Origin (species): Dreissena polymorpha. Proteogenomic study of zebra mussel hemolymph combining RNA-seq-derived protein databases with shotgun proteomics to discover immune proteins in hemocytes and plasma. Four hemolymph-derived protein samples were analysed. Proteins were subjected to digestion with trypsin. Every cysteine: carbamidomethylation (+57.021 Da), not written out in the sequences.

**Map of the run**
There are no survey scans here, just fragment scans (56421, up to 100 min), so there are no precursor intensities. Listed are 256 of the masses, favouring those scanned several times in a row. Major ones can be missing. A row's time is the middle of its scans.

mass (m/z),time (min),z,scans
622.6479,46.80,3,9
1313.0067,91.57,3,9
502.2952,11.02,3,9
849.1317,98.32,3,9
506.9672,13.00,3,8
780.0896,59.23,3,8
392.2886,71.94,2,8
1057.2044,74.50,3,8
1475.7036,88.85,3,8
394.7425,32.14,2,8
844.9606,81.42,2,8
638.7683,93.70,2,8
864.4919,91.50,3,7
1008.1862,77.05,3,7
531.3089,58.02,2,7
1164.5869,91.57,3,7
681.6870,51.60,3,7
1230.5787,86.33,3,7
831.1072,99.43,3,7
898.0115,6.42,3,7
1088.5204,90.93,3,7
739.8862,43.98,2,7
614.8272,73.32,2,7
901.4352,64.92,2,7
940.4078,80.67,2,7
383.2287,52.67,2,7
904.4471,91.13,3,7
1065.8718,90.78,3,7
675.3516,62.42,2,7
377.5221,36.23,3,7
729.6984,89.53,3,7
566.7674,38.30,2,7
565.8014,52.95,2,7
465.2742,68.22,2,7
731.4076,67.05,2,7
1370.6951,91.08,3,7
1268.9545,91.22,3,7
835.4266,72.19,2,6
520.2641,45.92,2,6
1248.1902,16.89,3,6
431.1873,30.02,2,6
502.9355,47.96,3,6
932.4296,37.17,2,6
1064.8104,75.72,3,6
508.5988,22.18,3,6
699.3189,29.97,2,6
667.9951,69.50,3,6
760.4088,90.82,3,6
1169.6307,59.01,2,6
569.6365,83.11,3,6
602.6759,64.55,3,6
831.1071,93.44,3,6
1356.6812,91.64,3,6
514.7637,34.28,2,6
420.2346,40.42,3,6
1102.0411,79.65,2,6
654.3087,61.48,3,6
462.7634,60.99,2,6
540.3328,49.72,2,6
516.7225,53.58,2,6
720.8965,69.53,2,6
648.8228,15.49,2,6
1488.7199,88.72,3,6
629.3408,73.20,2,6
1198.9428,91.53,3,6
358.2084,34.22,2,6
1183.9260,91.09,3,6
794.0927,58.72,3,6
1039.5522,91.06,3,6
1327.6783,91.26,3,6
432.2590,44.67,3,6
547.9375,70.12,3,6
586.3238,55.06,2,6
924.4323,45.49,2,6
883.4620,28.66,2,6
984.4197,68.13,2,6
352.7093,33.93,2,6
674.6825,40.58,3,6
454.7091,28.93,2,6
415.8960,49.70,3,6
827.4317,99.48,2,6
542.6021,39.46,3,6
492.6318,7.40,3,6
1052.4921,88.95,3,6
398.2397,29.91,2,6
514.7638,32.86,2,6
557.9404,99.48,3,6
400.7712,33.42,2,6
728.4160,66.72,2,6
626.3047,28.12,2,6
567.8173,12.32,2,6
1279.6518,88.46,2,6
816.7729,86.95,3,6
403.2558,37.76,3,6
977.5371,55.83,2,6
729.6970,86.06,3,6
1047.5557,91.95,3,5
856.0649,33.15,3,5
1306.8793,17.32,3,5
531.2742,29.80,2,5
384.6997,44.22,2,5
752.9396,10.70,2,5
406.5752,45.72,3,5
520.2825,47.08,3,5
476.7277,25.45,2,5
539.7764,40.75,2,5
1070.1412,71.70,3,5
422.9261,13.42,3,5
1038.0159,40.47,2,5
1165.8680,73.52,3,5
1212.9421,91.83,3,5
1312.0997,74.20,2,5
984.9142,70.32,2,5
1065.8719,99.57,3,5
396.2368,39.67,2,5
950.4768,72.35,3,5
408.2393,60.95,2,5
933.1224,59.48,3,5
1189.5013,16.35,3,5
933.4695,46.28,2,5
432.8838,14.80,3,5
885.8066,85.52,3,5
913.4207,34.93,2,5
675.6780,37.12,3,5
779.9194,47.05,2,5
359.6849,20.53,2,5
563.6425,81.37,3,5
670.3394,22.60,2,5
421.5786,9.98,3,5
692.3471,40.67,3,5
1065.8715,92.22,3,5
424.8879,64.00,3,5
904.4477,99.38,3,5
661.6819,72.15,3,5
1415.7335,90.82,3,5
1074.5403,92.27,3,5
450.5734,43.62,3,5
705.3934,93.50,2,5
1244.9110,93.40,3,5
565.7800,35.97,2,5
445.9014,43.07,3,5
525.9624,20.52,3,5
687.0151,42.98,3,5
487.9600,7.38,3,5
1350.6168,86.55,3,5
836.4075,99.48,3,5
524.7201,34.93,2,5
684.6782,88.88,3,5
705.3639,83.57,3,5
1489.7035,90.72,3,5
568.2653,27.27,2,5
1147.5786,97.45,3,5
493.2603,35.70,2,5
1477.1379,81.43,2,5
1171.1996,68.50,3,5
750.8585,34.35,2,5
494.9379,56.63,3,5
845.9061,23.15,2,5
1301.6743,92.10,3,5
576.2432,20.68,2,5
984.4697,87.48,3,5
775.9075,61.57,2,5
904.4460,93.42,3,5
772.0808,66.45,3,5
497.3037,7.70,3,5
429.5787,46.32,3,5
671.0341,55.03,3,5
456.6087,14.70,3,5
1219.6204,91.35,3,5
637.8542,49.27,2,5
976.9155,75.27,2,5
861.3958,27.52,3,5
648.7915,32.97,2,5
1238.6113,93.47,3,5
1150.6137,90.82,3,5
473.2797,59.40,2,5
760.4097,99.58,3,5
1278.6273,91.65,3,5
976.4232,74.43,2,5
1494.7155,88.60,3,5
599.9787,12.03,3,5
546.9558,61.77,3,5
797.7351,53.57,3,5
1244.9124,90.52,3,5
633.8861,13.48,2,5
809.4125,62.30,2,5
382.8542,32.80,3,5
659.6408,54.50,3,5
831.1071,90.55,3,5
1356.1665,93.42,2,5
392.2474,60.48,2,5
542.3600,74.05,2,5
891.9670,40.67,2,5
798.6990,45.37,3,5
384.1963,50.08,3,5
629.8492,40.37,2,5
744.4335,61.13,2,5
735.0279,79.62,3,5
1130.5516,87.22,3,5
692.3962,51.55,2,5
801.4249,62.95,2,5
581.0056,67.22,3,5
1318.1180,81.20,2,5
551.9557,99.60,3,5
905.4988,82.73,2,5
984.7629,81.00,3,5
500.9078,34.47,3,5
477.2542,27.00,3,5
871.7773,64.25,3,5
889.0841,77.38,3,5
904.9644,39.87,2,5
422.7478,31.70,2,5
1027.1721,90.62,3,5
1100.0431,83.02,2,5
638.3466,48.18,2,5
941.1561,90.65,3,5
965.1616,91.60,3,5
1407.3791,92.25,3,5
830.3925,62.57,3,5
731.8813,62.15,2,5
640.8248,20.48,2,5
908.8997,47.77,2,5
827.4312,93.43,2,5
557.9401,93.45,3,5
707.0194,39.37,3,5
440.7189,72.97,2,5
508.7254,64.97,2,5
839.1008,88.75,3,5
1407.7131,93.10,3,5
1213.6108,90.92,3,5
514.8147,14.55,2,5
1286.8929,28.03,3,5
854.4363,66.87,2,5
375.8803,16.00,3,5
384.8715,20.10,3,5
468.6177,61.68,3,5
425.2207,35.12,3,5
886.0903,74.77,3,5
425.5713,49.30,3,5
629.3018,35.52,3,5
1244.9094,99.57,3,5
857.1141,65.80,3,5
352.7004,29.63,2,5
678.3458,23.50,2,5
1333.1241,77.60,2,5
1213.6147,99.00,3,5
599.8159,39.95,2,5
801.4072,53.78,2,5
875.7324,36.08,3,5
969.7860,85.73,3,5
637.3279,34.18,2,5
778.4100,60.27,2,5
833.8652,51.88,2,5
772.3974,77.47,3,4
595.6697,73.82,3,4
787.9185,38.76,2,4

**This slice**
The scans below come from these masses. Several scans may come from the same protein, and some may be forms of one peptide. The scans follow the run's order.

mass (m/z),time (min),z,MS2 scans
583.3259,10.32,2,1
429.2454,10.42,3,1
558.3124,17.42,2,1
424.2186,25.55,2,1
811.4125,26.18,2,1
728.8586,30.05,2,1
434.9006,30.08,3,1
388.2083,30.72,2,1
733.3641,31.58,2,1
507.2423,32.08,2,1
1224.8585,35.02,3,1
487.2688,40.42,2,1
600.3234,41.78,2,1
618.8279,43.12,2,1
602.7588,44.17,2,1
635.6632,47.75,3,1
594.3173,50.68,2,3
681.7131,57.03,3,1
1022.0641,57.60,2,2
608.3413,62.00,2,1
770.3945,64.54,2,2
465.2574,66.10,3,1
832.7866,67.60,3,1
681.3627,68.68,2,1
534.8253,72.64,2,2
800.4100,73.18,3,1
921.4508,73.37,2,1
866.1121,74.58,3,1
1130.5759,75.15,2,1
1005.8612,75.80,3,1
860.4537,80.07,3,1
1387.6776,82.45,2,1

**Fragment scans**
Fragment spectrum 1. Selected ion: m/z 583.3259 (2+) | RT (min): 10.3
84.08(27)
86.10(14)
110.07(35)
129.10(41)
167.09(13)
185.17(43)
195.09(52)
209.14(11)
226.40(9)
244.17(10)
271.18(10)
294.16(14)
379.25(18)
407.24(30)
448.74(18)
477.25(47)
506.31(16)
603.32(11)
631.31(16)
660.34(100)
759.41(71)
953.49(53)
Candidates, best first:
1) VIGHVGEGNRK [0.99]
Protein: Aldehyde dehydrogenase domain-containing protein (DPMN_053372, A0A9D4HNS4)
Interpreted peaks: 603.32 (y5), 660.34 (y6), 759.41 (y7), 448.74 (y8++), 953.49 (y9), 477.25 (y9++), 407.24 (b4), 506.31 (b5), 129.10 (y1-H2O), 185.17 (a2), 379.25 (a4), 167.09 (internal-GH-CO), 195.09 (internal-GH), 294.16 (internal-GHV), 84.08 (immonium K-NH3), 86.10 (immonium L/I), 110.07 (immonium H)

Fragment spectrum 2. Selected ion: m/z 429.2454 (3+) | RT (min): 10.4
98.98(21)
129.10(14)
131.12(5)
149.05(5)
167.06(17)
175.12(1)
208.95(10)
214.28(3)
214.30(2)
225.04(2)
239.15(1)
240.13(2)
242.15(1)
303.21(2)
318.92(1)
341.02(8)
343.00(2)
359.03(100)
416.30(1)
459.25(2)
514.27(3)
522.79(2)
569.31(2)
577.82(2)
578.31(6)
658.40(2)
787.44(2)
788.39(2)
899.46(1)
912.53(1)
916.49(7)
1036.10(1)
Candidates, best first:
1) IQKEENQLRK [0.90]
Protein: non-specific serine/threonine protein kinase (DPMN_085435, A0A9D3YCQ6)
Interpreted peaks: 303.21 (y2), 416.30 (y3), 658.40 (y5), 787.44 (y6), 916.49 (y7), 522.79 (y8++), 242.15 (b2), 129.10 (y1-H2O), 899.46 (y7-NH3), 514.27 (y8-NH3++), 577.82 (y9-H2O++), 578.31 (y9-NH3++)

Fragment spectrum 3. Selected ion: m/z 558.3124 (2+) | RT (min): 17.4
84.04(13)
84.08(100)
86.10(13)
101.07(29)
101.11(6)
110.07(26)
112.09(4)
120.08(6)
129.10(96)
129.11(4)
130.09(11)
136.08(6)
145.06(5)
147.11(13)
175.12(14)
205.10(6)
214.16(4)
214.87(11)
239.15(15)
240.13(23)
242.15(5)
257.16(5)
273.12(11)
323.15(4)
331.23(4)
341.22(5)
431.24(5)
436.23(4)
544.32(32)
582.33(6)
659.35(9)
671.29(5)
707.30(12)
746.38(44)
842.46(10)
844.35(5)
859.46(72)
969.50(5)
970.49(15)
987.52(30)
Candidates, best first:
1) KQISDLQQR [0.99]
Protein: non-specific serine/threonine protein kinase (DPMN_085435, A0A9D3YCQ6)
Interpreted peaks: 175.12 (y1), 431.24 (y3), 544.32 (y4), 659.35 (y5), 746.38 (y6), 859.46 (y7), 987.52 (y8), 257.16 (b2), 969.50 (y8-H2O), 970.49 (y8-NH3), 239.15 (b2-H2O), 240.13 (b2-NH3), 101.11 (a1), 214.16 (internal-QI-CO), 242.15 (internal-QI), 84.04 (immonium Q-NH3), 84.08 (immonium K-NH3), 86.10 (immonium L/I), 101.07 (immonium Q), 112.09 (immonium R-NH3), 129.11 (immonium R)

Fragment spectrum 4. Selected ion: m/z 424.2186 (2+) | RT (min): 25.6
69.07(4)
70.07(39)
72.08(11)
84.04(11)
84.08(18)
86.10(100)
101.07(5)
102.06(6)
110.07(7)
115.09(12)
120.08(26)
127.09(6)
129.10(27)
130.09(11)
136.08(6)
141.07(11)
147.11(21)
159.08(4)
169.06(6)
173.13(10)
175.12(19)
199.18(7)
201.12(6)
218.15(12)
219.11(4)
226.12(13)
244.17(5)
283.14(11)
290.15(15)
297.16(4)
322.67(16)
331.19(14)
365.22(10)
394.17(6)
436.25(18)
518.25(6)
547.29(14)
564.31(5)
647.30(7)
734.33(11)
Candidates, best first:
1) EGPQAFAK [0.99]
Protein: Pyruvate carboxylase (DPMN_097245, A0A9D4LCL5)
Interpreted peaks: 147.11 (y1), 218.15 (y2), 365.22 (y3), 436.25 (y4), 564.31 (y5), 331.19 (y6++), 129.10 (y1-H2O), 130.09 (y1-NH3), 201.12 (y2-NH3), 547.29 (y5-NH3), 322.67 (y6-NH3++), 169.06 (b2-H2O), 394.17 (b4-H2O), 102.06 (a1), 159.08 (a2), 283.14 (internal-GPQ), 297.16 (internal-PQA), 70.07 (immonium P), 84.04 (immonium E-H2O), 84.08 (immonium K-NH3), 101.07 (immonium Q), 120.08 (immonium F)

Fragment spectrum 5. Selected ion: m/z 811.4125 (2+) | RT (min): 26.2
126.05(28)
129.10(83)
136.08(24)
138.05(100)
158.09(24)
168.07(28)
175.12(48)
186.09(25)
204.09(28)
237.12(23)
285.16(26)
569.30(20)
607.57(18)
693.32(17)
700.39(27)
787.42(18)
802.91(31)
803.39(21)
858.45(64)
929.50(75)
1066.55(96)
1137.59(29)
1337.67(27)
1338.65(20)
Candidates, best first:
1) NAVEAAHAASPGWGKR [0.99]
Protein: Aldehyde dehydrogenase domain-containing protein (DPMN_053372, A0A9D4HNS4)
Interpreted peaks: 175.12 (y1), 700.39 (y6), 787.42 (y7), 858.45 (y8), 929.50 (y9), 1066.55 (y10), 1137.59 (y11), 569.30 (y11++), 1337.67 (y13), 186.09 (b2), 285.16 (b3), 693.32 (b7), 158.09 (a2), 802.91 (parent-NH3++)

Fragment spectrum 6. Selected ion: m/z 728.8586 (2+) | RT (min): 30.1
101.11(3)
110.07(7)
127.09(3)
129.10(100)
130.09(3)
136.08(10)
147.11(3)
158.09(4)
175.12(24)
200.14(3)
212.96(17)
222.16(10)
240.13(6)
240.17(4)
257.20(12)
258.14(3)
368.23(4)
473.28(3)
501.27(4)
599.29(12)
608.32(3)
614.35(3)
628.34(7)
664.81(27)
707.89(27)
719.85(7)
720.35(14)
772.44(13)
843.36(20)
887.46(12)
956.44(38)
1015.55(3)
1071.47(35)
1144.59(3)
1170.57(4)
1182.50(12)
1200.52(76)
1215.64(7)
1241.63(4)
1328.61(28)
Candidates, best first:
1) KKEDLDENFYR [0.99]
Protein: Pyruvate carboxylase (DPMN_097245, A0A9D4LCL5)
Interpreted peaks: 175.12 (y1), 599.29 (y4), 843.36 (y6), 956.44 (y7), 1071.47 (y8), 1200.52 (y9), 1328.61 (y10), 664.81 (y10++), 257.20 (b2), 501.27 (b4), 614.35 (b5), 158.09 (y1-NH3), 1182.50 (y9-H2O), 240.17 (b2-NH3), 368.23 (b3-H2O), 101.11 (a1), 719.85 (parent-H2O++), 240.13 (internal-KE-H2O), 258.14 (internal-KE), 136.08 (immonium Y)

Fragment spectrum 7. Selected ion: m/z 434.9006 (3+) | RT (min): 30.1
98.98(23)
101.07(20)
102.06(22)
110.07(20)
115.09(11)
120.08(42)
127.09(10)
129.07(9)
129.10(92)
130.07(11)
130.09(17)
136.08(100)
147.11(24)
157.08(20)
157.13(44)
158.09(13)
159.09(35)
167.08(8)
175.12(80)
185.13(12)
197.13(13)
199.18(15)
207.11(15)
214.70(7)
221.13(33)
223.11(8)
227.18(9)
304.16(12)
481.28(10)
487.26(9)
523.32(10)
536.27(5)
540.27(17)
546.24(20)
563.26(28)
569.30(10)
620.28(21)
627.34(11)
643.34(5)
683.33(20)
Candidates, best first:
1) KLQQELQMER [0.90]
Protein: non-specific serine/threonine protein kinase (DPMN_085435, A0A9D3YCQ6)
Interpreted peaks: 175.12 (y1), 304.16 (y2), 563.26 (y4), 627.34 (b5), 158.09 (y1-NH3), 546.24 (y4-NH3), 481.28 (b4-NH3), 101.07 (immonium Q), 102.06 (immonium E)

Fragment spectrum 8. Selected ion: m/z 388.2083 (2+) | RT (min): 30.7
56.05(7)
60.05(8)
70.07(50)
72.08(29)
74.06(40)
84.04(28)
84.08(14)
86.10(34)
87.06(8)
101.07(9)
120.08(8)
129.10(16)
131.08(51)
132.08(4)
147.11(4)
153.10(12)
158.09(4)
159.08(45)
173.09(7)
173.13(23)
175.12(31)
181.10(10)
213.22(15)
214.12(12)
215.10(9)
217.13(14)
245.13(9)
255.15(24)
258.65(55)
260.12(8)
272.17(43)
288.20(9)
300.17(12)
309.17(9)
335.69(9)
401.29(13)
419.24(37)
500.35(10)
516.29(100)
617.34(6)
Candidates, best first:
1) SATPFPR [0.98]
Protein: Pyruvate carboxylase (DPMN_097245, A0A9D4LCL5)
Interpreted peaks: 175.12 (y1), 272.17 (y2), 419.24 (y3), 516.29 (y4), 258.65 (y4++), 617.34 (y5), 309.17 (y5++), 159.08 (b2), 260.12 (b3), 158.09 (y1-NH3), 255.15 (y2-NH3), 300.17 (y5-H2O++), 335.69 (y6-H2O++), 60.05 (a1), 131.08 (a2), 173.09 (internal-AT), 217.13 (internal-PF-CO), 245.13 (internal-PF), 70.07 (immonium P), 74.06 (immonium T), 120.08 (immonium F)

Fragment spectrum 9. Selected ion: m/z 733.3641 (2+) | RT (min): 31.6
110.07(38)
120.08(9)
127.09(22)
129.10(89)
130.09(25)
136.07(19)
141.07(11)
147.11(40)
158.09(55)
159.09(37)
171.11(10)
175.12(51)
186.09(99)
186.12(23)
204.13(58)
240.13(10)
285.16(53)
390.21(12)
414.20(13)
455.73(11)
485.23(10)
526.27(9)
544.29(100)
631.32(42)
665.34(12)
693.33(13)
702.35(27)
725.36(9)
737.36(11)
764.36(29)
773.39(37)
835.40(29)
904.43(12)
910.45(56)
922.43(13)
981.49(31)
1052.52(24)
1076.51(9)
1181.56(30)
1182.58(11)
Relative to scan 5, this peptide measures about 156.10 Da lighter. Shared peaks include that scan's b2, b3 and b7. Shifted by that mass: scan 5's y6 to 544.29 (y5 here), y7 to 631.32 (y6 here), y8 to 702.35 (y7 here), y9 to 773.39 (y8 here), y10 to 910.45 (y9 here).
Candidates, best first:
1) NAVEAAHAASPGWGK [0.99]
Protein: Aldehyde dehydrogenase domain-containing protein (DPMN_053372, A0A9D4HNS4)
Interpreted peaks: 147.11 (y1), 204.13 (y2), 390.21 (y3), 544.29 (y5), 631.32 (y6), 702.35 (y7), 773.39 (y8), 910.45 (y9), 455.73 (y9++), 981.49 (y10), 1052.52 (y11), 1181.56 (y12), 186.09 (b2), 285.16 (b3), 414.20 (b4), 485.23 (b5), 693.33 (b7), 764.36 (b8), 835.40 (b9), 922.43 (b10), 1076.51 (b12), 129.10 (y1-H2O), 130.09 (y1-NH3), 186.12 (y2-H2O), 904.43 (b10-H2O), 158.09 (a2), 665.34 (a7), 171.11 (internal-AV), 110.07 (immonium H), 159.09 (immonium W)

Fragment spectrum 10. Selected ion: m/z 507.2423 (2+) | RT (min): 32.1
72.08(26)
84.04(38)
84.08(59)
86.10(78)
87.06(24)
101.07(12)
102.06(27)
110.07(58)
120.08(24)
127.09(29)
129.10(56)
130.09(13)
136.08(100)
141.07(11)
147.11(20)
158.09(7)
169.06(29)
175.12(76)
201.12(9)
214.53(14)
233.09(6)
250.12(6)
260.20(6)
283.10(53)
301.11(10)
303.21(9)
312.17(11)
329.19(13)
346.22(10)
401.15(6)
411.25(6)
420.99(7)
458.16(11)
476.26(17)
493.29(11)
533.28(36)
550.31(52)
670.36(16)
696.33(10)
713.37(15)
Candidates, best first: no reliable match

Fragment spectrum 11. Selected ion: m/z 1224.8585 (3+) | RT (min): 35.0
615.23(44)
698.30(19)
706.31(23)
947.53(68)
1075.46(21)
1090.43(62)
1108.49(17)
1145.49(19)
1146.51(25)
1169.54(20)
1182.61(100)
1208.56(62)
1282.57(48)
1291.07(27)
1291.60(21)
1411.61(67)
Candidates, best first:
1) SMMQHTSTGIAHEPQEEN(deam)QSKVEPDATENDEAE via the M+2 peak [0.25]
2) SMMQHTSTGIAHEPQEENQSKVEPDATENDEAE via the M+3 peak [0.20]
3) SMMQHTSTGIAHEPQEENQ(deam)SKVEPDATENDEAE via the M+2 peak [0.05]
4) SMMQHTSTGIAHEPQ(deam)EENQSKVEPDATENDEAE via the M+2 peak [0.05]
A deamidated peptide is hard to tell from a heavier isotope of the unmodified one.
Protein: Uncharacterized protein (DPMN_011642, A0A9D4S078), if the peptide is right
Interpreted peaks, assuming the first: 1090.43 (y10), 615.23 (b5), 1145.49 (b11), 1282.57 (b12), 1411.61 (b13), 706.31 (b13++), 1291.07 (b23++)

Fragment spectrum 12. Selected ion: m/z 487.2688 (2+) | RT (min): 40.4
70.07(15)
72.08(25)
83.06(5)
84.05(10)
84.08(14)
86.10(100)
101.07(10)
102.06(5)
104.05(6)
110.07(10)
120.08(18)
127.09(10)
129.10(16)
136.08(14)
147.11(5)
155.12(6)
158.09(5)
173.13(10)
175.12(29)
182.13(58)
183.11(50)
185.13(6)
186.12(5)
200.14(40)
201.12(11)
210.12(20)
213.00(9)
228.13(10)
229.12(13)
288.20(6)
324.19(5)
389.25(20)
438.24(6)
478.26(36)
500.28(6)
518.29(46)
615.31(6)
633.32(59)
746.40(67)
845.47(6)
Candidates, best first:
1) QVLDETLR [0.99]
Protein: Cytochrome P450 20A1 (DPMN_065810, A0A9D3YXV1)
Interpreted peaks: 175.12 (y1), 288.20 (y2), 389.25 (y3), 518.29 (y4), 633.32 (y5), 746.40 (y6), 845.47 (y7), 228.13 (b2), 158.09 (y1-NH3), 500.28 (y4-H2O), 615.31 (y5-H2O), 210.12 (b2-H2O), 324.19 (b3-NH3), 438.24 (b4-H2O), 101.07 (a1), 200.14 (a2), 478.26 (parent-H2O++), 201.12 (internal-LD-CO), 229.12 (internal-LD), 72.08 (immonium V), 84.05 (immonium E-H2O), 86.10 (immonium L/I), 102.06 (immonium E)

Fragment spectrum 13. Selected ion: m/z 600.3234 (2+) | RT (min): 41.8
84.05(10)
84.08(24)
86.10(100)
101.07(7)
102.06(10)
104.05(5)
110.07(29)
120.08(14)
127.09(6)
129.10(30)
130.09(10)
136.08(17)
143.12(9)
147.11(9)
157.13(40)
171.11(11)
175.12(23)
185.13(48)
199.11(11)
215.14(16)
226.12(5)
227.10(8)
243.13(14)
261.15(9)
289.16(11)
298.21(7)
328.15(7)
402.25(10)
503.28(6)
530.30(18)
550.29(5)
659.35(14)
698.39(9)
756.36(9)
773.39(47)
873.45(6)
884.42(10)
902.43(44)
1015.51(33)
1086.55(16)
Candidates, best first:
1) LALENEQLNR [0.99]
Protein: non-specific serine/threonine protein kinase (DPMN_085435, A0A9D3YCQ6)
Interpreted peaks: 175.12 (y1), 289.16 (y2), 402.25 (y3), 530.30 (y4), 659.35 (y5), 773.39 (y6), 902.43 (y7), 1015.51 (y8), 1086.55 (y9), 185.13 (b2), 298.21 (b3), 756.36 (y6-NH3), 884.42 (y7-H2O), 157.13 (a2), 215.14 (internal-LE-CO), 243.13 (internal-LE), 84.05 (immonium E-H2O), 86.10 (immonium L/I), 101.07 (immonium Q), 102.06 (immonium E)

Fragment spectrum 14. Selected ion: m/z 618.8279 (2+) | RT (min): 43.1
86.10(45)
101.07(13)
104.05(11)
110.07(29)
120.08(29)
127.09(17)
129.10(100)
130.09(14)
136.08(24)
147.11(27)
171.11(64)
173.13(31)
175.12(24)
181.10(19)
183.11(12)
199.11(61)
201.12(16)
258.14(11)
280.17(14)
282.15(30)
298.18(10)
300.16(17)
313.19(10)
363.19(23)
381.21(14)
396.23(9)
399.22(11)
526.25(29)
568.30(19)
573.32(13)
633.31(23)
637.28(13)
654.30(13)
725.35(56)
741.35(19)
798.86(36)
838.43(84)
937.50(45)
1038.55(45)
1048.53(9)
Candidates, best first:
1) TPTVLAQYSEK [0.99]
Protein: oxoglutarate dehydrogenase (succinyl-transferring) (DPMN_024570, A0A9D4LPE3)
Interpreted peaks: 147.11 (y1), 363.19 (y3), 526.25 (y4), 654.30 (y5), 725.35 (y6), 838.43 (y7), 937.50 (y8), 1038.55 (y9), 568.30 (y10++), 199.11 (b2), 300.16 (b3), 399.22 (b4), 129.10 (y1-H2O), 130.09 (y1-NH3), 258.14 (y2-H2O), 637.28 (y5-NH3), 181.10 (b2-H2O), 282.15 (b3-H2O), 381.21 (b4-H2O), 171.11 (a2), 173.13 (internal-TV-CO), 183.11 (internal-TV-H2O), 201.12 (internal-TV), 280.17 (internal-PTV-H2O), 298.18 (internal-PTV), 313.19 (internal-LAQ), 86.10 (immonium L/I), 101.07 (immonium Q), 136.08 (immonium Y)

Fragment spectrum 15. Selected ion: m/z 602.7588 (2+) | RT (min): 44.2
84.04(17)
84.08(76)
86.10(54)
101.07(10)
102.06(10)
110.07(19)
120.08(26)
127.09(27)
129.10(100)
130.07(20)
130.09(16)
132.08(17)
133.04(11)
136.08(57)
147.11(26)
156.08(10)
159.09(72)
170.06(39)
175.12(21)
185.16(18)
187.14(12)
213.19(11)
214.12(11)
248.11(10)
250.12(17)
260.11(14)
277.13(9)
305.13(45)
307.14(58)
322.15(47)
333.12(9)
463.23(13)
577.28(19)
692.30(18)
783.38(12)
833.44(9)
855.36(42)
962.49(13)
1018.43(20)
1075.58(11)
Candidates, best first:
1) WYFGCAEGSK [0.85]
Protein: Aldehyde dehydrogenase domain-containing protein (DPMN_053372, A0A9D4HNS4)
Interpreted peaks: 147.11 (y1), 855.36 (y8), 1018.43 (y9), 129.10 (y1-H2O), 130.09 (y1-NH3), 322.15 (a2), 84.04 (immonium E-H2O), 84.08 (immonium K-NH3), 102.06 (immonium E), 120.08 (immonium F), 133.04 (immonium C(cam)), 136.08 (immonium Y), 159.09 (immonium W)

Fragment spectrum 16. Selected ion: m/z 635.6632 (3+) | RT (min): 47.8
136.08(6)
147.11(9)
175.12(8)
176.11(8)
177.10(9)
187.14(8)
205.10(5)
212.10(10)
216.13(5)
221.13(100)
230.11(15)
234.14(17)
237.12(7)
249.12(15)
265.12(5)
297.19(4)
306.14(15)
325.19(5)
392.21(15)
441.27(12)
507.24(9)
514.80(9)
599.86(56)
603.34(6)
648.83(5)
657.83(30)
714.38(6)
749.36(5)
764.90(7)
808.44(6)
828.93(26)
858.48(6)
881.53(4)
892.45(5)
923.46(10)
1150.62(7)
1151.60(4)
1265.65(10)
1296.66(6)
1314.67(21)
Candidates, best first:
1) TFGATIPQRPTLDDGTSK [0.99]
Protein: Aldehyde dehydrogenase domain-containing protein (DPMN_053372, A0A9D4HNS4)
Interpreted peaks: 147.11 (y1), 234.14 (y2), 392.21 (y4), 507.24 (y5), 1314.67 (y12), 657.83 (y12++), 714.38 (y13++), 764.90 (y14++), 828.93 (y16++), 249.12 (b2), 306.14 (b3), 216.13 (y2-H2O), 1296.66 (y12-H2O), 648.83 (y12-H2O++), 221.13 (a2), 177.10 (internal-FG-CO), 205.10 (internal-FG), 212.10 (internal-GAT-H2O), 230.11 (internal-GAT)

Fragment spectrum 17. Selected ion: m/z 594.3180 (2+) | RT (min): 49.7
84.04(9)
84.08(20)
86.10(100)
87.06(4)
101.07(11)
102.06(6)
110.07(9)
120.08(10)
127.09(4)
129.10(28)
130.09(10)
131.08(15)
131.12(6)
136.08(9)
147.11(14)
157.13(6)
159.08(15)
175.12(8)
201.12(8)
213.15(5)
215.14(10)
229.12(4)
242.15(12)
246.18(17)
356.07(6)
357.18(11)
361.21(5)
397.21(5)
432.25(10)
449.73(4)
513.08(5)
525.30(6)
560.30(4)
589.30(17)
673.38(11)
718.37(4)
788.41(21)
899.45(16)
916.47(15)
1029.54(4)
Candidates, best first:
1) SAIQDLQADVK [0.99]
Protein: non-specific serine/threonine protein kinase (DPMN_085435, A0A9D3YCQ6)
Interpreted peaks: 147.11 (y1), 246.18 (y2), 361.21 (y3), 432.25 (y4), 560.30 (y5), 673.38 (y6), 788.41 (y7), 916.47 (y8), 159.08 (b2), 129.10 (y1-H2O), 130.09 (y1-NH3), 899.45 (y8-NH3), 449.73 (y8-H2O++), 131.08 (a2), 201.12 (internal-DL-CO), 229.12 (internal-DL), 242.15 (internal-IQ), 357.18 (internal-IQD), 84.04 (immonium Q-NH3), 84.08 (immonium K-NH3), 86.10 (immonium L/I), 101.07 (immonium Q)

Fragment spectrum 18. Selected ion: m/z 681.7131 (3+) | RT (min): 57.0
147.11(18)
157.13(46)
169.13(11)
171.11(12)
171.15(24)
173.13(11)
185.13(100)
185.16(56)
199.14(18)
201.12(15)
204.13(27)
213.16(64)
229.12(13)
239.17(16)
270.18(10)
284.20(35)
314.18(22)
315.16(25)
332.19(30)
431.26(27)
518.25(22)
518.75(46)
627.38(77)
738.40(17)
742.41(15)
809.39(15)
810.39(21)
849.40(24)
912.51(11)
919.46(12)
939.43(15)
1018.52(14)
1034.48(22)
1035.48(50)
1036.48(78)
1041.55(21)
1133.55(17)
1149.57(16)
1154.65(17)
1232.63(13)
Candidates, best first:
1) IAVVANPSHLEAVDPVVQGK [0.99]
Protein: oxoglutarate dehydrogenase (succinyl-transferring) (DPMN_024570, A0A9D4LPE3)
Interpreted peaks: 147.11 (y1), 204.13 (y2), 332.19 (y3), 431.26 (y4), 627.38 (y6), 742.41 (y7), 912.51 (y9), 1041.55 (y10), 1154.65 (y11), 738.40 (y14++), 185.13 (b2), 284.20 (b3), 314.18 (y3-H2O), 315.16 (y3-NH3), 157.13 (a2), 171.11 (internal-AV), 171.15 (internal-VV-CO), 199.14 (internal-VV), 270.18 (internal-AVV)

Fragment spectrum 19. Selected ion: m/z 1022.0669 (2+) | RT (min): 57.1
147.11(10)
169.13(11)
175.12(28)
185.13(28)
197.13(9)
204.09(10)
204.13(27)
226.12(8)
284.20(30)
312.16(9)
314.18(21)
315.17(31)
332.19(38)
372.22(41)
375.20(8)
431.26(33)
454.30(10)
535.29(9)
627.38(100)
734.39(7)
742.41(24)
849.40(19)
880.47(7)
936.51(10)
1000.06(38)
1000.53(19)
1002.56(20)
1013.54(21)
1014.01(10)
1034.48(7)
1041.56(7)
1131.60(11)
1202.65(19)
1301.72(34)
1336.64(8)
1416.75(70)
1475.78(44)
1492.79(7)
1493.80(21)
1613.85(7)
Same neutral mass as scan 18, in a different charge state and at about the same time. Recurring here: that scan's b3, y1, y2, y3, y4, y6, y7 and y10.
Candidates, best first:
1) IAVVANPSHLEAVDPVVQGK [0.99]
Protein: oxoglutarate dehydrogenase (succinyl-transferring) (DPMN_024570, A0A9D4LPE3)
Interpreted peaks: 147.11 (y1), 204.13 (y2), 332.19 (y3), 431.26 (y4), 627.38 (y6), 742.41 (y7), 1041.56 (y10), 1475.78 (y14), 880.47 (y17++), 185.13 (b2), 284.20 (b3), 454.30 (b5), 1002.56 (b10), 1131.60 (b11), 1202.65 (b12), 1301.72 (b13), 1416.75 (b14), 314.18 (y3-H2O), 315.17 (y3-NH3), 1013.54 (parent-NH3++), 169.13 (internal-PV-CO), 197.13 (internal-PV), 312.16 (internal-VDP)

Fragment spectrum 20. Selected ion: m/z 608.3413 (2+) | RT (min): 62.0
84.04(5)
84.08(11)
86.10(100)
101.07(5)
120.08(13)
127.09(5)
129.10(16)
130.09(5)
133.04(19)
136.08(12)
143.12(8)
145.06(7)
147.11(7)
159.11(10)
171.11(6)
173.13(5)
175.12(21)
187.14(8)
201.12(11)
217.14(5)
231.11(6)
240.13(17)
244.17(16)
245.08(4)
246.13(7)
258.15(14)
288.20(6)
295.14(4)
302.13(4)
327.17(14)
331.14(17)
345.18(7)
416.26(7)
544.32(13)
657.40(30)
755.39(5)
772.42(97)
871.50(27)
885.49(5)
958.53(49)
Candidates, best first:
1) SGLSVDLQQLR [0.99]
Protein: non-specific serine/threonine protein kinase (DPMN_085435, A0A9D3YCQ6)
Interpreted peaks: 175.12 (y1), 288.20 (y2), 416.26 (y3), 544.32 (y4), 657.40 (y5), 871.50 (y7), 958.53 (y8), 145.06 (b2), 258.15 (b3), 345.18 (b4), 240.13 (b3-H2O), 327.17 (b4-H2O), 143.12 (internal-GL-CO), 171.11 (internal-GL), 173.13 (internal-LS-CO), 201.12 (internal-LS), 302.13 (internal-SVD), 84.04 (immonium Q-NH3), 86.10 (immonium L/I), 101.07 (immonium Q)

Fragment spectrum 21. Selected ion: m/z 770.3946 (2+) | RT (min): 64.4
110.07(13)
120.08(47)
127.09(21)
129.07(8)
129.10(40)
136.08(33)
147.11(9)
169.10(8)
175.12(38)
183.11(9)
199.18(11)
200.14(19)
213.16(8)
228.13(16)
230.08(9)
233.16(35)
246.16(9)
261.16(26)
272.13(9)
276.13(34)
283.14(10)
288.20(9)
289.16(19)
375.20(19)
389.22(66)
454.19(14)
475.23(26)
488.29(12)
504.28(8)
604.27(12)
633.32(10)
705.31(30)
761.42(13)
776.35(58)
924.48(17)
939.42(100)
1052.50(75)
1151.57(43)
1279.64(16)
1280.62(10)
Candidates, best first:
1) IFQVLYATEGENR [0.99]
Protein: non-specific serine/threonine protein kinase (DPMN_085435, A0A9D3YCQ6)
Interpreted peaks: 175.12 (y1), 289.16 (y2), 475.23 (y4), 604.27 (y5), 705.31 (y6), 776.35 (y7), 939.42 (y8), 1052.50 (y9), 1151.57 (y10), 1279.64 (y11), 261.16 (b2), 389.22 (b3), 488.29 (b4), 272.13 (y2-NH3), 233.16 (a2), 200.14 (internal-QV-CO), 213.16 (internal-VL), 228.13 (internal-QV), 276.13 (internal-FQ), 375.20 (internal-FQV), 504.28 (internal-QVLY), 120.08 (immonium F), 136.08 (immonium Y)

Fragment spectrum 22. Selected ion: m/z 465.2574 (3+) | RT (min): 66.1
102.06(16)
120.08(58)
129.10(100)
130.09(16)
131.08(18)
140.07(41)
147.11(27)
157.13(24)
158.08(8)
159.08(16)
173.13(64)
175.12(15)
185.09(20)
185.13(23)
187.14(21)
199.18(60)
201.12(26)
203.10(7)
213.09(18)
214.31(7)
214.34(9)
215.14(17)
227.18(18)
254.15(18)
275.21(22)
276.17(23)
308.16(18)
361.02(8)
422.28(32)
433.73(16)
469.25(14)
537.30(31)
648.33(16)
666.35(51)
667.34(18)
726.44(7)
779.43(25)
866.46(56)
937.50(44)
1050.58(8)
Candidates, best first:
1) ETLIASLEDFKK [0.99]
Protein: a variant or close relative of non-specific serine/threonine protein kinase (DPMN_085435, A0A9D3YCQ6)
Interpreted peaks: 147.11 (y1), 275.21 (y2), 422.28 (y3), 537.30 (y4), 666.35 (y5), 779.43 (y6), 866.46 (y7), 433.73 (y7++), 937.50 (y8), 469.25 (y8++), 1050.58 (y9), 129.10 (y1-H2O), 130.09 (y1-NH3), 648.33 (y5-H2O), 213.09 (b2-H2O), 102.06 (a1), 203.10 (a2), 131.08 (internal-AS-CO), 157.13 (internal-IA-CO), 159.08 (internal-AS), 173.13 (internal-SL-CO), 185.13 (internal-IA), 187.14 (internal-TL-CO), 199.18 (internal-LI-CO), 201.12 (internal-SL), 215.14 (internal-TL), 227.18 (internal-LI), 276.17 (internal-FK), 120.08 (immonium F)

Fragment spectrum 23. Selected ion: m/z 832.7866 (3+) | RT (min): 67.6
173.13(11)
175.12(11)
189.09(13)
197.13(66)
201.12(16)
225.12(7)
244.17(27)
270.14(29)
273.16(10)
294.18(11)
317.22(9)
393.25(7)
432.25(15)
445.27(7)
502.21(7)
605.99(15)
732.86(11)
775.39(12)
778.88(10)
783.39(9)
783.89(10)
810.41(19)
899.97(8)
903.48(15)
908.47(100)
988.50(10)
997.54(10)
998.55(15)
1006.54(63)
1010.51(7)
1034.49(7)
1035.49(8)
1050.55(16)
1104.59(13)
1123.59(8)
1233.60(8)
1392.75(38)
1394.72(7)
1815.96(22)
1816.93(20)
Candidates, best first:
1) STVPVPVPVYCRPLLENEQGIK via the M+1 peak [0.90]
Protein: RH2 domain-containing protein (DPMN_107137, A0A9D4QJM4)
Interpreted peaks: 317.22 (y3), 445.27 (y4), 810.41 (y13++), 1815.96 (y15), 908.47 (y15++), 1006.54 (y17++), 1104.59 (y19++), 189.09 (b2), 1123.59 (y10-NH3), 899.97 (y15-NH3++), 997.54 (y17-H2O++), 270.14 (b3-H2O), 173.13 (internal-TV-CO), 197.13 (internal-VP), 201.12 (internal-TV), 294.18 (internal-PVP), 393.25 (internal-VPVP)

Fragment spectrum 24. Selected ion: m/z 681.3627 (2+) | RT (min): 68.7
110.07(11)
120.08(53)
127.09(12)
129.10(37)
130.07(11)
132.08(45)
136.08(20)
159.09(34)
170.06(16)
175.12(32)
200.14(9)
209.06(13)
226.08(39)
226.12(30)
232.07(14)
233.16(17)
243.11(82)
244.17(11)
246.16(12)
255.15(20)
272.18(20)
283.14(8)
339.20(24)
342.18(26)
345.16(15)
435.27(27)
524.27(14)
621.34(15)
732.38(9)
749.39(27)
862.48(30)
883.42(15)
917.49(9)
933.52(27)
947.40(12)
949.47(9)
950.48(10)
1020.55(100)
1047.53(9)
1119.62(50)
Candidates, best first:
1) NQVSALQADLFR [0.99]
Protein: non-specific serine/threonine protein kinase (DPMN_085435, A0A9D3YCQ6)
Interpreted peaks: 175.12 (y1), 435.27 (y3), 621.34 (y5), 749.39 (y6), 862.48 (y7), 933.52 (y8), 1020.55 (y9), 1119.62 (y10), 243.11 (b2), 342.18 (b3), 226.08 (b2-NH3), 120.08 (immonium F)

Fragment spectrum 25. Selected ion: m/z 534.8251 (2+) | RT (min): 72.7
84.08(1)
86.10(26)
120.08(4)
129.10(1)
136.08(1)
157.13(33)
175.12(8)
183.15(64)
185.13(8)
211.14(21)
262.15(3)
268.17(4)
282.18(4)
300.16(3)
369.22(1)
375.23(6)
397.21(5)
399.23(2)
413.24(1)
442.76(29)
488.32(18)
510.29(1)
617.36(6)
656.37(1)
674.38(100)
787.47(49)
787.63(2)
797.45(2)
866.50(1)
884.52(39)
Candidates, best first:
1) ALPLGEILSR [0.99]
Protein: oxoglutarate dehydrogenase (succinyl-transferring) (DPMN_024570, A0A9D4LPE3)
Interpreted peaks: 175.12 (y1), 262.15 (y2), 375.23 (y3), 488.32 (y4), 617.36 (y5), 674.38 (y6), 787.47 (y7), 884.52 (y8), 442.76 (y8++), 185.13 (b2), 282.18 (b3), 656.37 (y6-H2O), 866.50 (y8-H2O), 157.13 (a2), 183.15 (internal-LP-CO), 211.14 (internal-LP), 268.17 (internal-PLG), 300.16 (internal-LGE), 397.21 (internal-PLGE), 413.24 (internal-LGEI), 510.29 (internal-PLGEI), 86.10 (immonium L/I)

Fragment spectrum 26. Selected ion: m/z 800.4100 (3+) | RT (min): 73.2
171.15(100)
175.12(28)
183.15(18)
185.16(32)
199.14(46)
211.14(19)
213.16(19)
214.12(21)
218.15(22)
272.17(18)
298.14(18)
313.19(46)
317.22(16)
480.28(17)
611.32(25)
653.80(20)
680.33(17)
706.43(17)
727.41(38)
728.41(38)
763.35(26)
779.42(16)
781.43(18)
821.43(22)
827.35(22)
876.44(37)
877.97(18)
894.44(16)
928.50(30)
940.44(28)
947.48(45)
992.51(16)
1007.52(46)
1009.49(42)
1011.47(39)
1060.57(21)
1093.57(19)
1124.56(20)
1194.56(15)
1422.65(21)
Candidates, best first:
1) VVNAPIFHVNADDPEAVMYVAK [0.90]
Protein: oxoglutarate dehydrogenase (succinyl-transferring) (DPMN_024570, A0A9D4LPE3)
Interpreted peaks: 218.15 (y2), 317.22 (y3), 480.28 (y4), 611.32 (y5), 781.43 (y7), 1007.52 (y9), 1422.65 (y13), 199.14 (b2), 313.19 (b3), 171.15 (a2), 298.14 (internal-PEA)

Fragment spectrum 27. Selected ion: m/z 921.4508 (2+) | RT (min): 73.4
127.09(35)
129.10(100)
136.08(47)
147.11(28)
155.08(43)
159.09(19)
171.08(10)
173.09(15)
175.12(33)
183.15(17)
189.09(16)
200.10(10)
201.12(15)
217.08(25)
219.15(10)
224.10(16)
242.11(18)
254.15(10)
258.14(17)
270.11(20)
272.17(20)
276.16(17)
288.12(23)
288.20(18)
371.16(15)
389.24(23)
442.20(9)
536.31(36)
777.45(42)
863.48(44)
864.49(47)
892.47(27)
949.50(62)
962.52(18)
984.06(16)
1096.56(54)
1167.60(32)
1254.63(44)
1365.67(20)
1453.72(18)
Candidates, best first:
1) ATSEAQSAFGN(deam)GALFLEK [0.99]
Protein: Pyruvate carboxylase (DPMN_097245, A0A9D4LCL5)
Interpreted peaks: 147.11 (y1), 276.16 (y2), 389.24 (y3), 536.31 (y4), 777.45 (y7), 892.47 (y8), 949.50 (y9), 1096.56 (y10), 1167.60 (y11), 1254.63 (y12), 1453.72 (y14), 173.09 (b2), 129.10 (y1-H2O), 258.14 (y2-H2O), 1365.67 (y13-NH3), 155.08 (b2-H2O), 242.11 (b3-H2O), 371.16 (b4-H2O), 442.20 (b5-H2O), 171.08 (internal-TS-H2O), 189.09 (internal-TS), 200.10 (internal-AQ), 217.08 (internal-SE), 270.11 (internal-SEA-H2O), 288.12 (internal-SEA)

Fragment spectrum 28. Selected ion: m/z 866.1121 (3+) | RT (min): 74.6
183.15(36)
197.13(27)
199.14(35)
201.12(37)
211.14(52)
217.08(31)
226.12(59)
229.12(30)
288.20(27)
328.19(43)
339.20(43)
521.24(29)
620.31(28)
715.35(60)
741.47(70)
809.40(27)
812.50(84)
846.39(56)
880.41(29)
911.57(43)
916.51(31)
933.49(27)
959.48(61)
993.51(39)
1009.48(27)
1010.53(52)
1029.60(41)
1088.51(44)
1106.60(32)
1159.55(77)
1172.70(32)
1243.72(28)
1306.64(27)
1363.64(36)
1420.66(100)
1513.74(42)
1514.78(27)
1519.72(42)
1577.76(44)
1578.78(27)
Candidates, best first:
1) VVEIAPAPQ(deam)LPTEIQESM(ox)TADAIR [0.35]
2) VVEIAPAPQLPTEIQESM(ox)TADAIR via the M+1 peak [0.30]
A deamidated peptide is hard to tell from a heavier isotope of the unmodified one.
Protein: Pyruvate carboxylase (DPMN_097245, A0A9D4LCL5), if the peptide is right
Interpreted peaks, assuming the first: 288.20 (y2), 880.41 (y8), 1009.48 (y9), 1577.76 (y14), 199.14 (b2), 328.19 (b3)

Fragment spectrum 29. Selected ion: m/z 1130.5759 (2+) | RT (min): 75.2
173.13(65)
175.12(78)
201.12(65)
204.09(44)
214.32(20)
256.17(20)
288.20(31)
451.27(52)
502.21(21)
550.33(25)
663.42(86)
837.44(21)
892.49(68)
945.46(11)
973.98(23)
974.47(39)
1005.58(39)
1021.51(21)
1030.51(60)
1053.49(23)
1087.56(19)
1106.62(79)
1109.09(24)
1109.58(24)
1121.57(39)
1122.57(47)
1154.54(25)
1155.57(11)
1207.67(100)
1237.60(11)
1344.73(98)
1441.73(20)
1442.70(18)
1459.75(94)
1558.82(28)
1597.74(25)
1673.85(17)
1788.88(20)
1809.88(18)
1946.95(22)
Candidates, best first:
1) TVLGTDDVDHTTINDLVYLR [0.99]
Protein: Cytochrome P450 20A1 (DPMN_065810, A0A9D3YXV1)
Interpreted peaks: 175.12 (y1), 288.20 (y2), 451.27 (y3), 550.33 (y4), 663.42 (y5), 892.49 (y7), 1005.58 (y8), 1106.62 (y9), 1207.67 (y10), 1344.73 (y11), 1459.75 (y12), 1558.82 (y13), 1673.85 (y14), 837.44 (y14++), 1788.88 (y15), 945.46 (y16++), 1946.95 (y17), 973.98 (y17++), 1030.51 (y18++), 201.12 (b2), 1053.49 (b10), 1154.54 (b11), 1597.74 (b15), 1809.88 (b17), 1441.73 (y12-H2O), 1021.51 (y18-H2O++), 173.13 (a2), 1121.57 (parent-H2O++), 974.47 (y17++ iso1)

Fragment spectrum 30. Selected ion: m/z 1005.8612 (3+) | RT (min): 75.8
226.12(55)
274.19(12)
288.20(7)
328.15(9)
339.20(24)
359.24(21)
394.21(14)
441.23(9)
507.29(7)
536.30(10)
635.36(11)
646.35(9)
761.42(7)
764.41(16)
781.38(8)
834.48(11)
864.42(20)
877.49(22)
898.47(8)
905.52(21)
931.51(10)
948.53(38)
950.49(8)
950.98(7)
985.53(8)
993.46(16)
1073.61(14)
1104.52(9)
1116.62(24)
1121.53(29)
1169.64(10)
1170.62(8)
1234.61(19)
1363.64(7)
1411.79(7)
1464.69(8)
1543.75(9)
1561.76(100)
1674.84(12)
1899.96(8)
Candidates, best first:
1) HQK(carb)VVEIAPAPQLPTEIQESMTADAIR [0.85]
Protein: Pyruvate carboxylase (DPMN_097245, A0A9D4LCL5)
Interpreted peaks: 288.20 (y2), 359.24 (y3), 646.35 (y6), 864.42 (y8), 993.46 (y9), 1121.53 (y10), 1234.61 (y11), 1363.64 (y12), 1464.69 (y13), 1561.76 (y14), 781.38 (y14++), 1674.84 (y15), 1899.96 (y17), 950.49 (y17++), 536.30 (b4), 635.36 (b5), 764.41 (b6), 877.49 (b7), 948.53 (b8), 1116.62 (b10), 1543.75 (y14-H2O), 931.51 (b8-NH3), 226.12 (internal-PQ), 328.15 (internal-PTE), 339.20 (internal-PQL), 394.21 (internal-PAPQ), 441.23 (internal-LPTE), 507.29 (internal-PAPQL)

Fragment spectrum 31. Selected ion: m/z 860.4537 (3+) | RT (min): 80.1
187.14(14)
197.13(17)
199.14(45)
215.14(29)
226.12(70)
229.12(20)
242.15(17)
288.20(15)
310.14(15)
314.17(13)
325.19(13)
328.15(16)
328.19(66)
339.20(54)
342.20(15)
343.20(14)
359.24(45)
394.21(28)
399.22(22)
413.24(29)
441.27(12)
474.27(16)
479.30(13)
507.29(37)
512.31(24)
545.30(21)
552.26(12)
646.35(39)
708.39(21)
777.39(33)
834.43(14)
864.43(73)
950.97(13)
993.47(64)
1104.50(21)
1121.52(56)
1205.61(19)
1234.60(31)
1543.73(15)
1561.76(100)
Compared with scan 30, the neutral mass is about 436.22 Da lighter. Recurring here: that scan's y2, y3, y6, y8, y9, y10, y11 and y14. Shifted by that mass: that scan's b5 to 199.14 (b2 here), b6 to 328.19 (b3 here), b7 to 441.27 (b4 here), b8 to 512.31 (b5 here).
Candidates, best first:
1) VVEIAPAPQLPTEIQESMTADAIR [0.99]
Protein: Pyruvate carboxylase (DPMN_097245, A0A9D4LCL5)
Interpreted peaks: 288.20 (y2), 359.24 (y3), 474.27 (y4), 545.30 (y5), 646.35 (y6), 777.39 (y7), 864.43 (y8), 993.47 (y9), 1121.52 (y10), 1234.60 (y11), 1561.76 (y14), 199.14 (b2), 328.19 (b3), 441.27 (b4), 512.31 (b5), 1104.50 (y10-NH3), 552.26 (y10-H2O++), 1543.73 (y14-H2O), 226.12 (internal-PQ), 229.12 (internal-VE), 242.15 (internal-QL), 310.14 (internal-PTE-H2O), 314.17 (internal-EIA), 328.15 (internal-PTE), 339.20 (internal-PQL), 342.20 (internal-VEI), 394.21 (internal-PAPQ), 413.24 (internal-VEIA), 507.29 (internal-PAPQL)

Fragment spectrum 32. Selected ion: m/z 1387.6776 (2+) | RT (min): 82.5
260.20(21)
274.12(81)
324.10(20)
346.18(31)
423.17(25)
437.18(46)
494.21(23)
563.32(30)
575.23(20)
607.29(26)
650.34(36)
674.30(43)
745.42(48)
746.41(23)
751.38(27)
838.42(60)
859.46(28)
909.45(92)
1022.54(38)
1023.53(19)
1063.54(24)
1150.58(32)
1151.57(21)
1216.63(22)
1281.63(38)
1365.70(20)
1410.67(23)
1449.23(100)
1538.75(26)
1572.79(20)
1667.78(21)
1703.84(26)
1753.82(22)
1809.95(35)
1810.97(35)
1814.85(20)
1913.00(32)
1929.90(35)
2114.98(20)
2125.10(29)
Candidates, best first:
1) EVAEENGLEVMDQLN(deam)ELNPATSTLR via the M+1 peak [0.55]
Protein: Chromatin-modifying protein 1a (DPMN_178117, A0A9D4EBF7), if the peptide is right
Interpreted peaks: 745.42 (y7), 1216.63 (y11), 1572.79 (y14), 1703.84 (y15)

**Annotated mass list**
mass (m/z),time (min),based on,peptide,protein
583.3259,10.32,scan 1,VIGHVGEGNRK,Aldehyde dehydrogenase domain-containing protein (A0A9D4HNS4)
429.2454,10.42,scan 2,IQKEENQLRK,non-specific serine/threonine protein kinase (A0A9D3YCQ6)
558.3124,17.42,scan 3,KQISDLQQR,non-specific serine/threonine protein kinase (A0A9D3YCQ6)
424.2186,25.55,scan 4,EGPQAFAK,Pyruvate carboxylase (A0A9D4LCL5)
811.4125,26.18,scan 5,NAVEAAHAASPGWGKR,Aldehyde dehydrogenase domain-containing protein (A0A9D4HNS4)
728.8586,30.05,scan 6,KKEDLDENFYR,Pyruvate carboxylase (A0A9D4LCL5)
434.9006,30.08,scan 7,KLQQELQMER,non-specific serine/threonine protein kinase (A0A9D3YCQ6)
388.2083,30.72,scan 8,SATPFPR,Pyruvate carboxylase (A0A9D4LCL5)
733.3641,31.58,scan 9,NAVEAAHAASPGWGK,Aldehyde dehydrogenase domain-containing protein (A0A9D4HNS4)
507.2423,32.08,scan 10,unassigned,-
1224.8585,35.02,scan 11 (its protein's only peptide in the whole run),SMMQHTSTGIAHEPQEEN(deam)QSKVEPDATENDEAE via the M+2 peak (only a guess),"Uncharacterized protein (A0A9D4S078), if the peptide is right (rests on one peptide)"
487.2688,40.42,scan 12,QVLDETLR,Cytochrome P450 20A1 (A0A9D3YXV1)
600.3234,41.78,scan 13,LALENEQLNR,non-specific serine/threonine protein kinase (A0A9D3YCQ6)
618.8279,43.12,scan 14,TPTVLAQYSEK,oxoglutarate dehydrogenase (succinyl-transferring) (A0A9D4LPE3)
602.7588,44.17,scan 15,WYFGCAEGSK,Aldehyde dehydrogenase domain-containing protein (A0A9D4HNS4)
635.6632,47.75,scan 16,TFGATIPQRPTLDDGTSK,Aldehyde dehydrogenase domain-containing protein (A0A9D4HNS4)
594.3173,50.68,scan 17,SAIQDLQADVK,non-specific serine/threonine protein kinase (A0A9D3YCQ6)
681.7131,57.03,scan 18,IAVVANPSHLEAVDPVVQGK,oxoglutarate dehydrogenase (succinyl-transferring) (A0A9D4LPE3)
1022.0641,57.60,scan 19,IAVVANPSHLEAVDPVVQGK,oxoglutarate dehydrogenase (succinyl-transferring) (A0A9D4LPE3)
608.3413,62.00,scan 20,SGLSVDLQQLR,non-specific serine/threonine protein kinase (A0A9D3YCQ6)
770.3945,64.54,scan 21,IFQVLYATEGENR,non-specific serine/threonine protein kinase (A0A9D3YCQ6)
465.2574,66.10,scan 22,ETLIASLEDFKK,a variant or close relative of non-specific serine/threonine protein kinase (A0A9D3YCQ6)
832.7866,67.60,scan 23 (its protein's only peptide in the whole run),STVPVPVPVYCRPLLENEQGIK via the M+1 peak,RH2 domain-containing protein (A0A9D4QJM4) (rests on one peptide)
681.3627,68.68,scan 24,NQVSALQADLFR,non-specific serine/threonine protein kinase (A0A9D3YCQ6)
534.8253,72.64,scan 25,ALPLGEILSR,oxoglutarate dehydrogenase (succinyl-transferring) (A0A9D4LPE3)
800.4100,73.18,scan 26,VVNAPIFHVNADDPEAVMYVAK,oxoglutarate dehydrogenase (succinyl-transferring) (A0A9D4LPE3)
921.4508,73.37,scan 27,ATSEAQSAFGN(deam)GALFLEK,Pyruvate carboxylase (A0A9D4LCL5)
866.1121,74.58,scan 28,VVEIAPAPQ(deam)LPTEIQESM(ox)TADAIR (only a guess),"Pyruvate carboxylase (A0A9D4LCL5), if the peptide is right"
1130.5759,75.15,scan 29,TVLGTDDVDHTTINDLVYLR,Cytochrome P450 20A1 (A0A9D3YXV1)
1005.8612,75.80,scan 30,HQK(carb)VVEIAPAPQLPTEIQESMTADAIR,Pyruvate carboxylase (A0A9D4LCL5)
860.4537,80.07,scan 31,VVEIAPAPQLPTEIQESMTADAIR,Pyruvate carboxylase (A0A9D4LCL5)
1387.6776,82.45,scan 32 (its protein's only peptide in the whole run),EVAEENGLEVMDQLN(deam)ELNPATSTLR via the M+1 peak (uncertain),"Chromatin-modifying protein 1a (A0A9D4EBF7), if the peptide is right (rests on one peptide)"

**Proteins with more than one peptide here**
- Scans 1, 5, 9, 15 and 16: 5 peptides of Aldehyde dehydrogenase domain-containing protein (DPMN_053372, A0A9D4HNS4). These scans cover residues 515-532, 568-578, 582-597 and 759-768 of its 822 residues.
- Scans 2, 3, 7, 13, 17, 20, 21, 22 and 24: 9 peptides of non-specific serine/threonine protein kinase (DPMN_085435, A0A9D3YCQ6) or of its close relatives.
- Scans 4, 6, 8, 27, 30 and 31: 6 peptides of Pyruvate carboxylase (DPMN_097245, A0A9D4LCL5). These scans cover residues 45-51, 228-256, 290-316 and 568-575 of its 761 residues. Scan 28 may belong here too.
- Scans 12 and 29: 2 peptides of Cytochrome P450 20A1 (DPMN_065810, A0A9D3YXV1). These scans cover residues 308-335 of its 712 residues.
- Scans 14, 18, 19, 25 and 26: 4 peptides of oxoglutarate dehydrogenase (succinyl-transferring) (DPMN_024570, A0A9D4LPE3). These scans cover residues 57-66, 225-244, 324-345 and 390-400 of its 420 residues.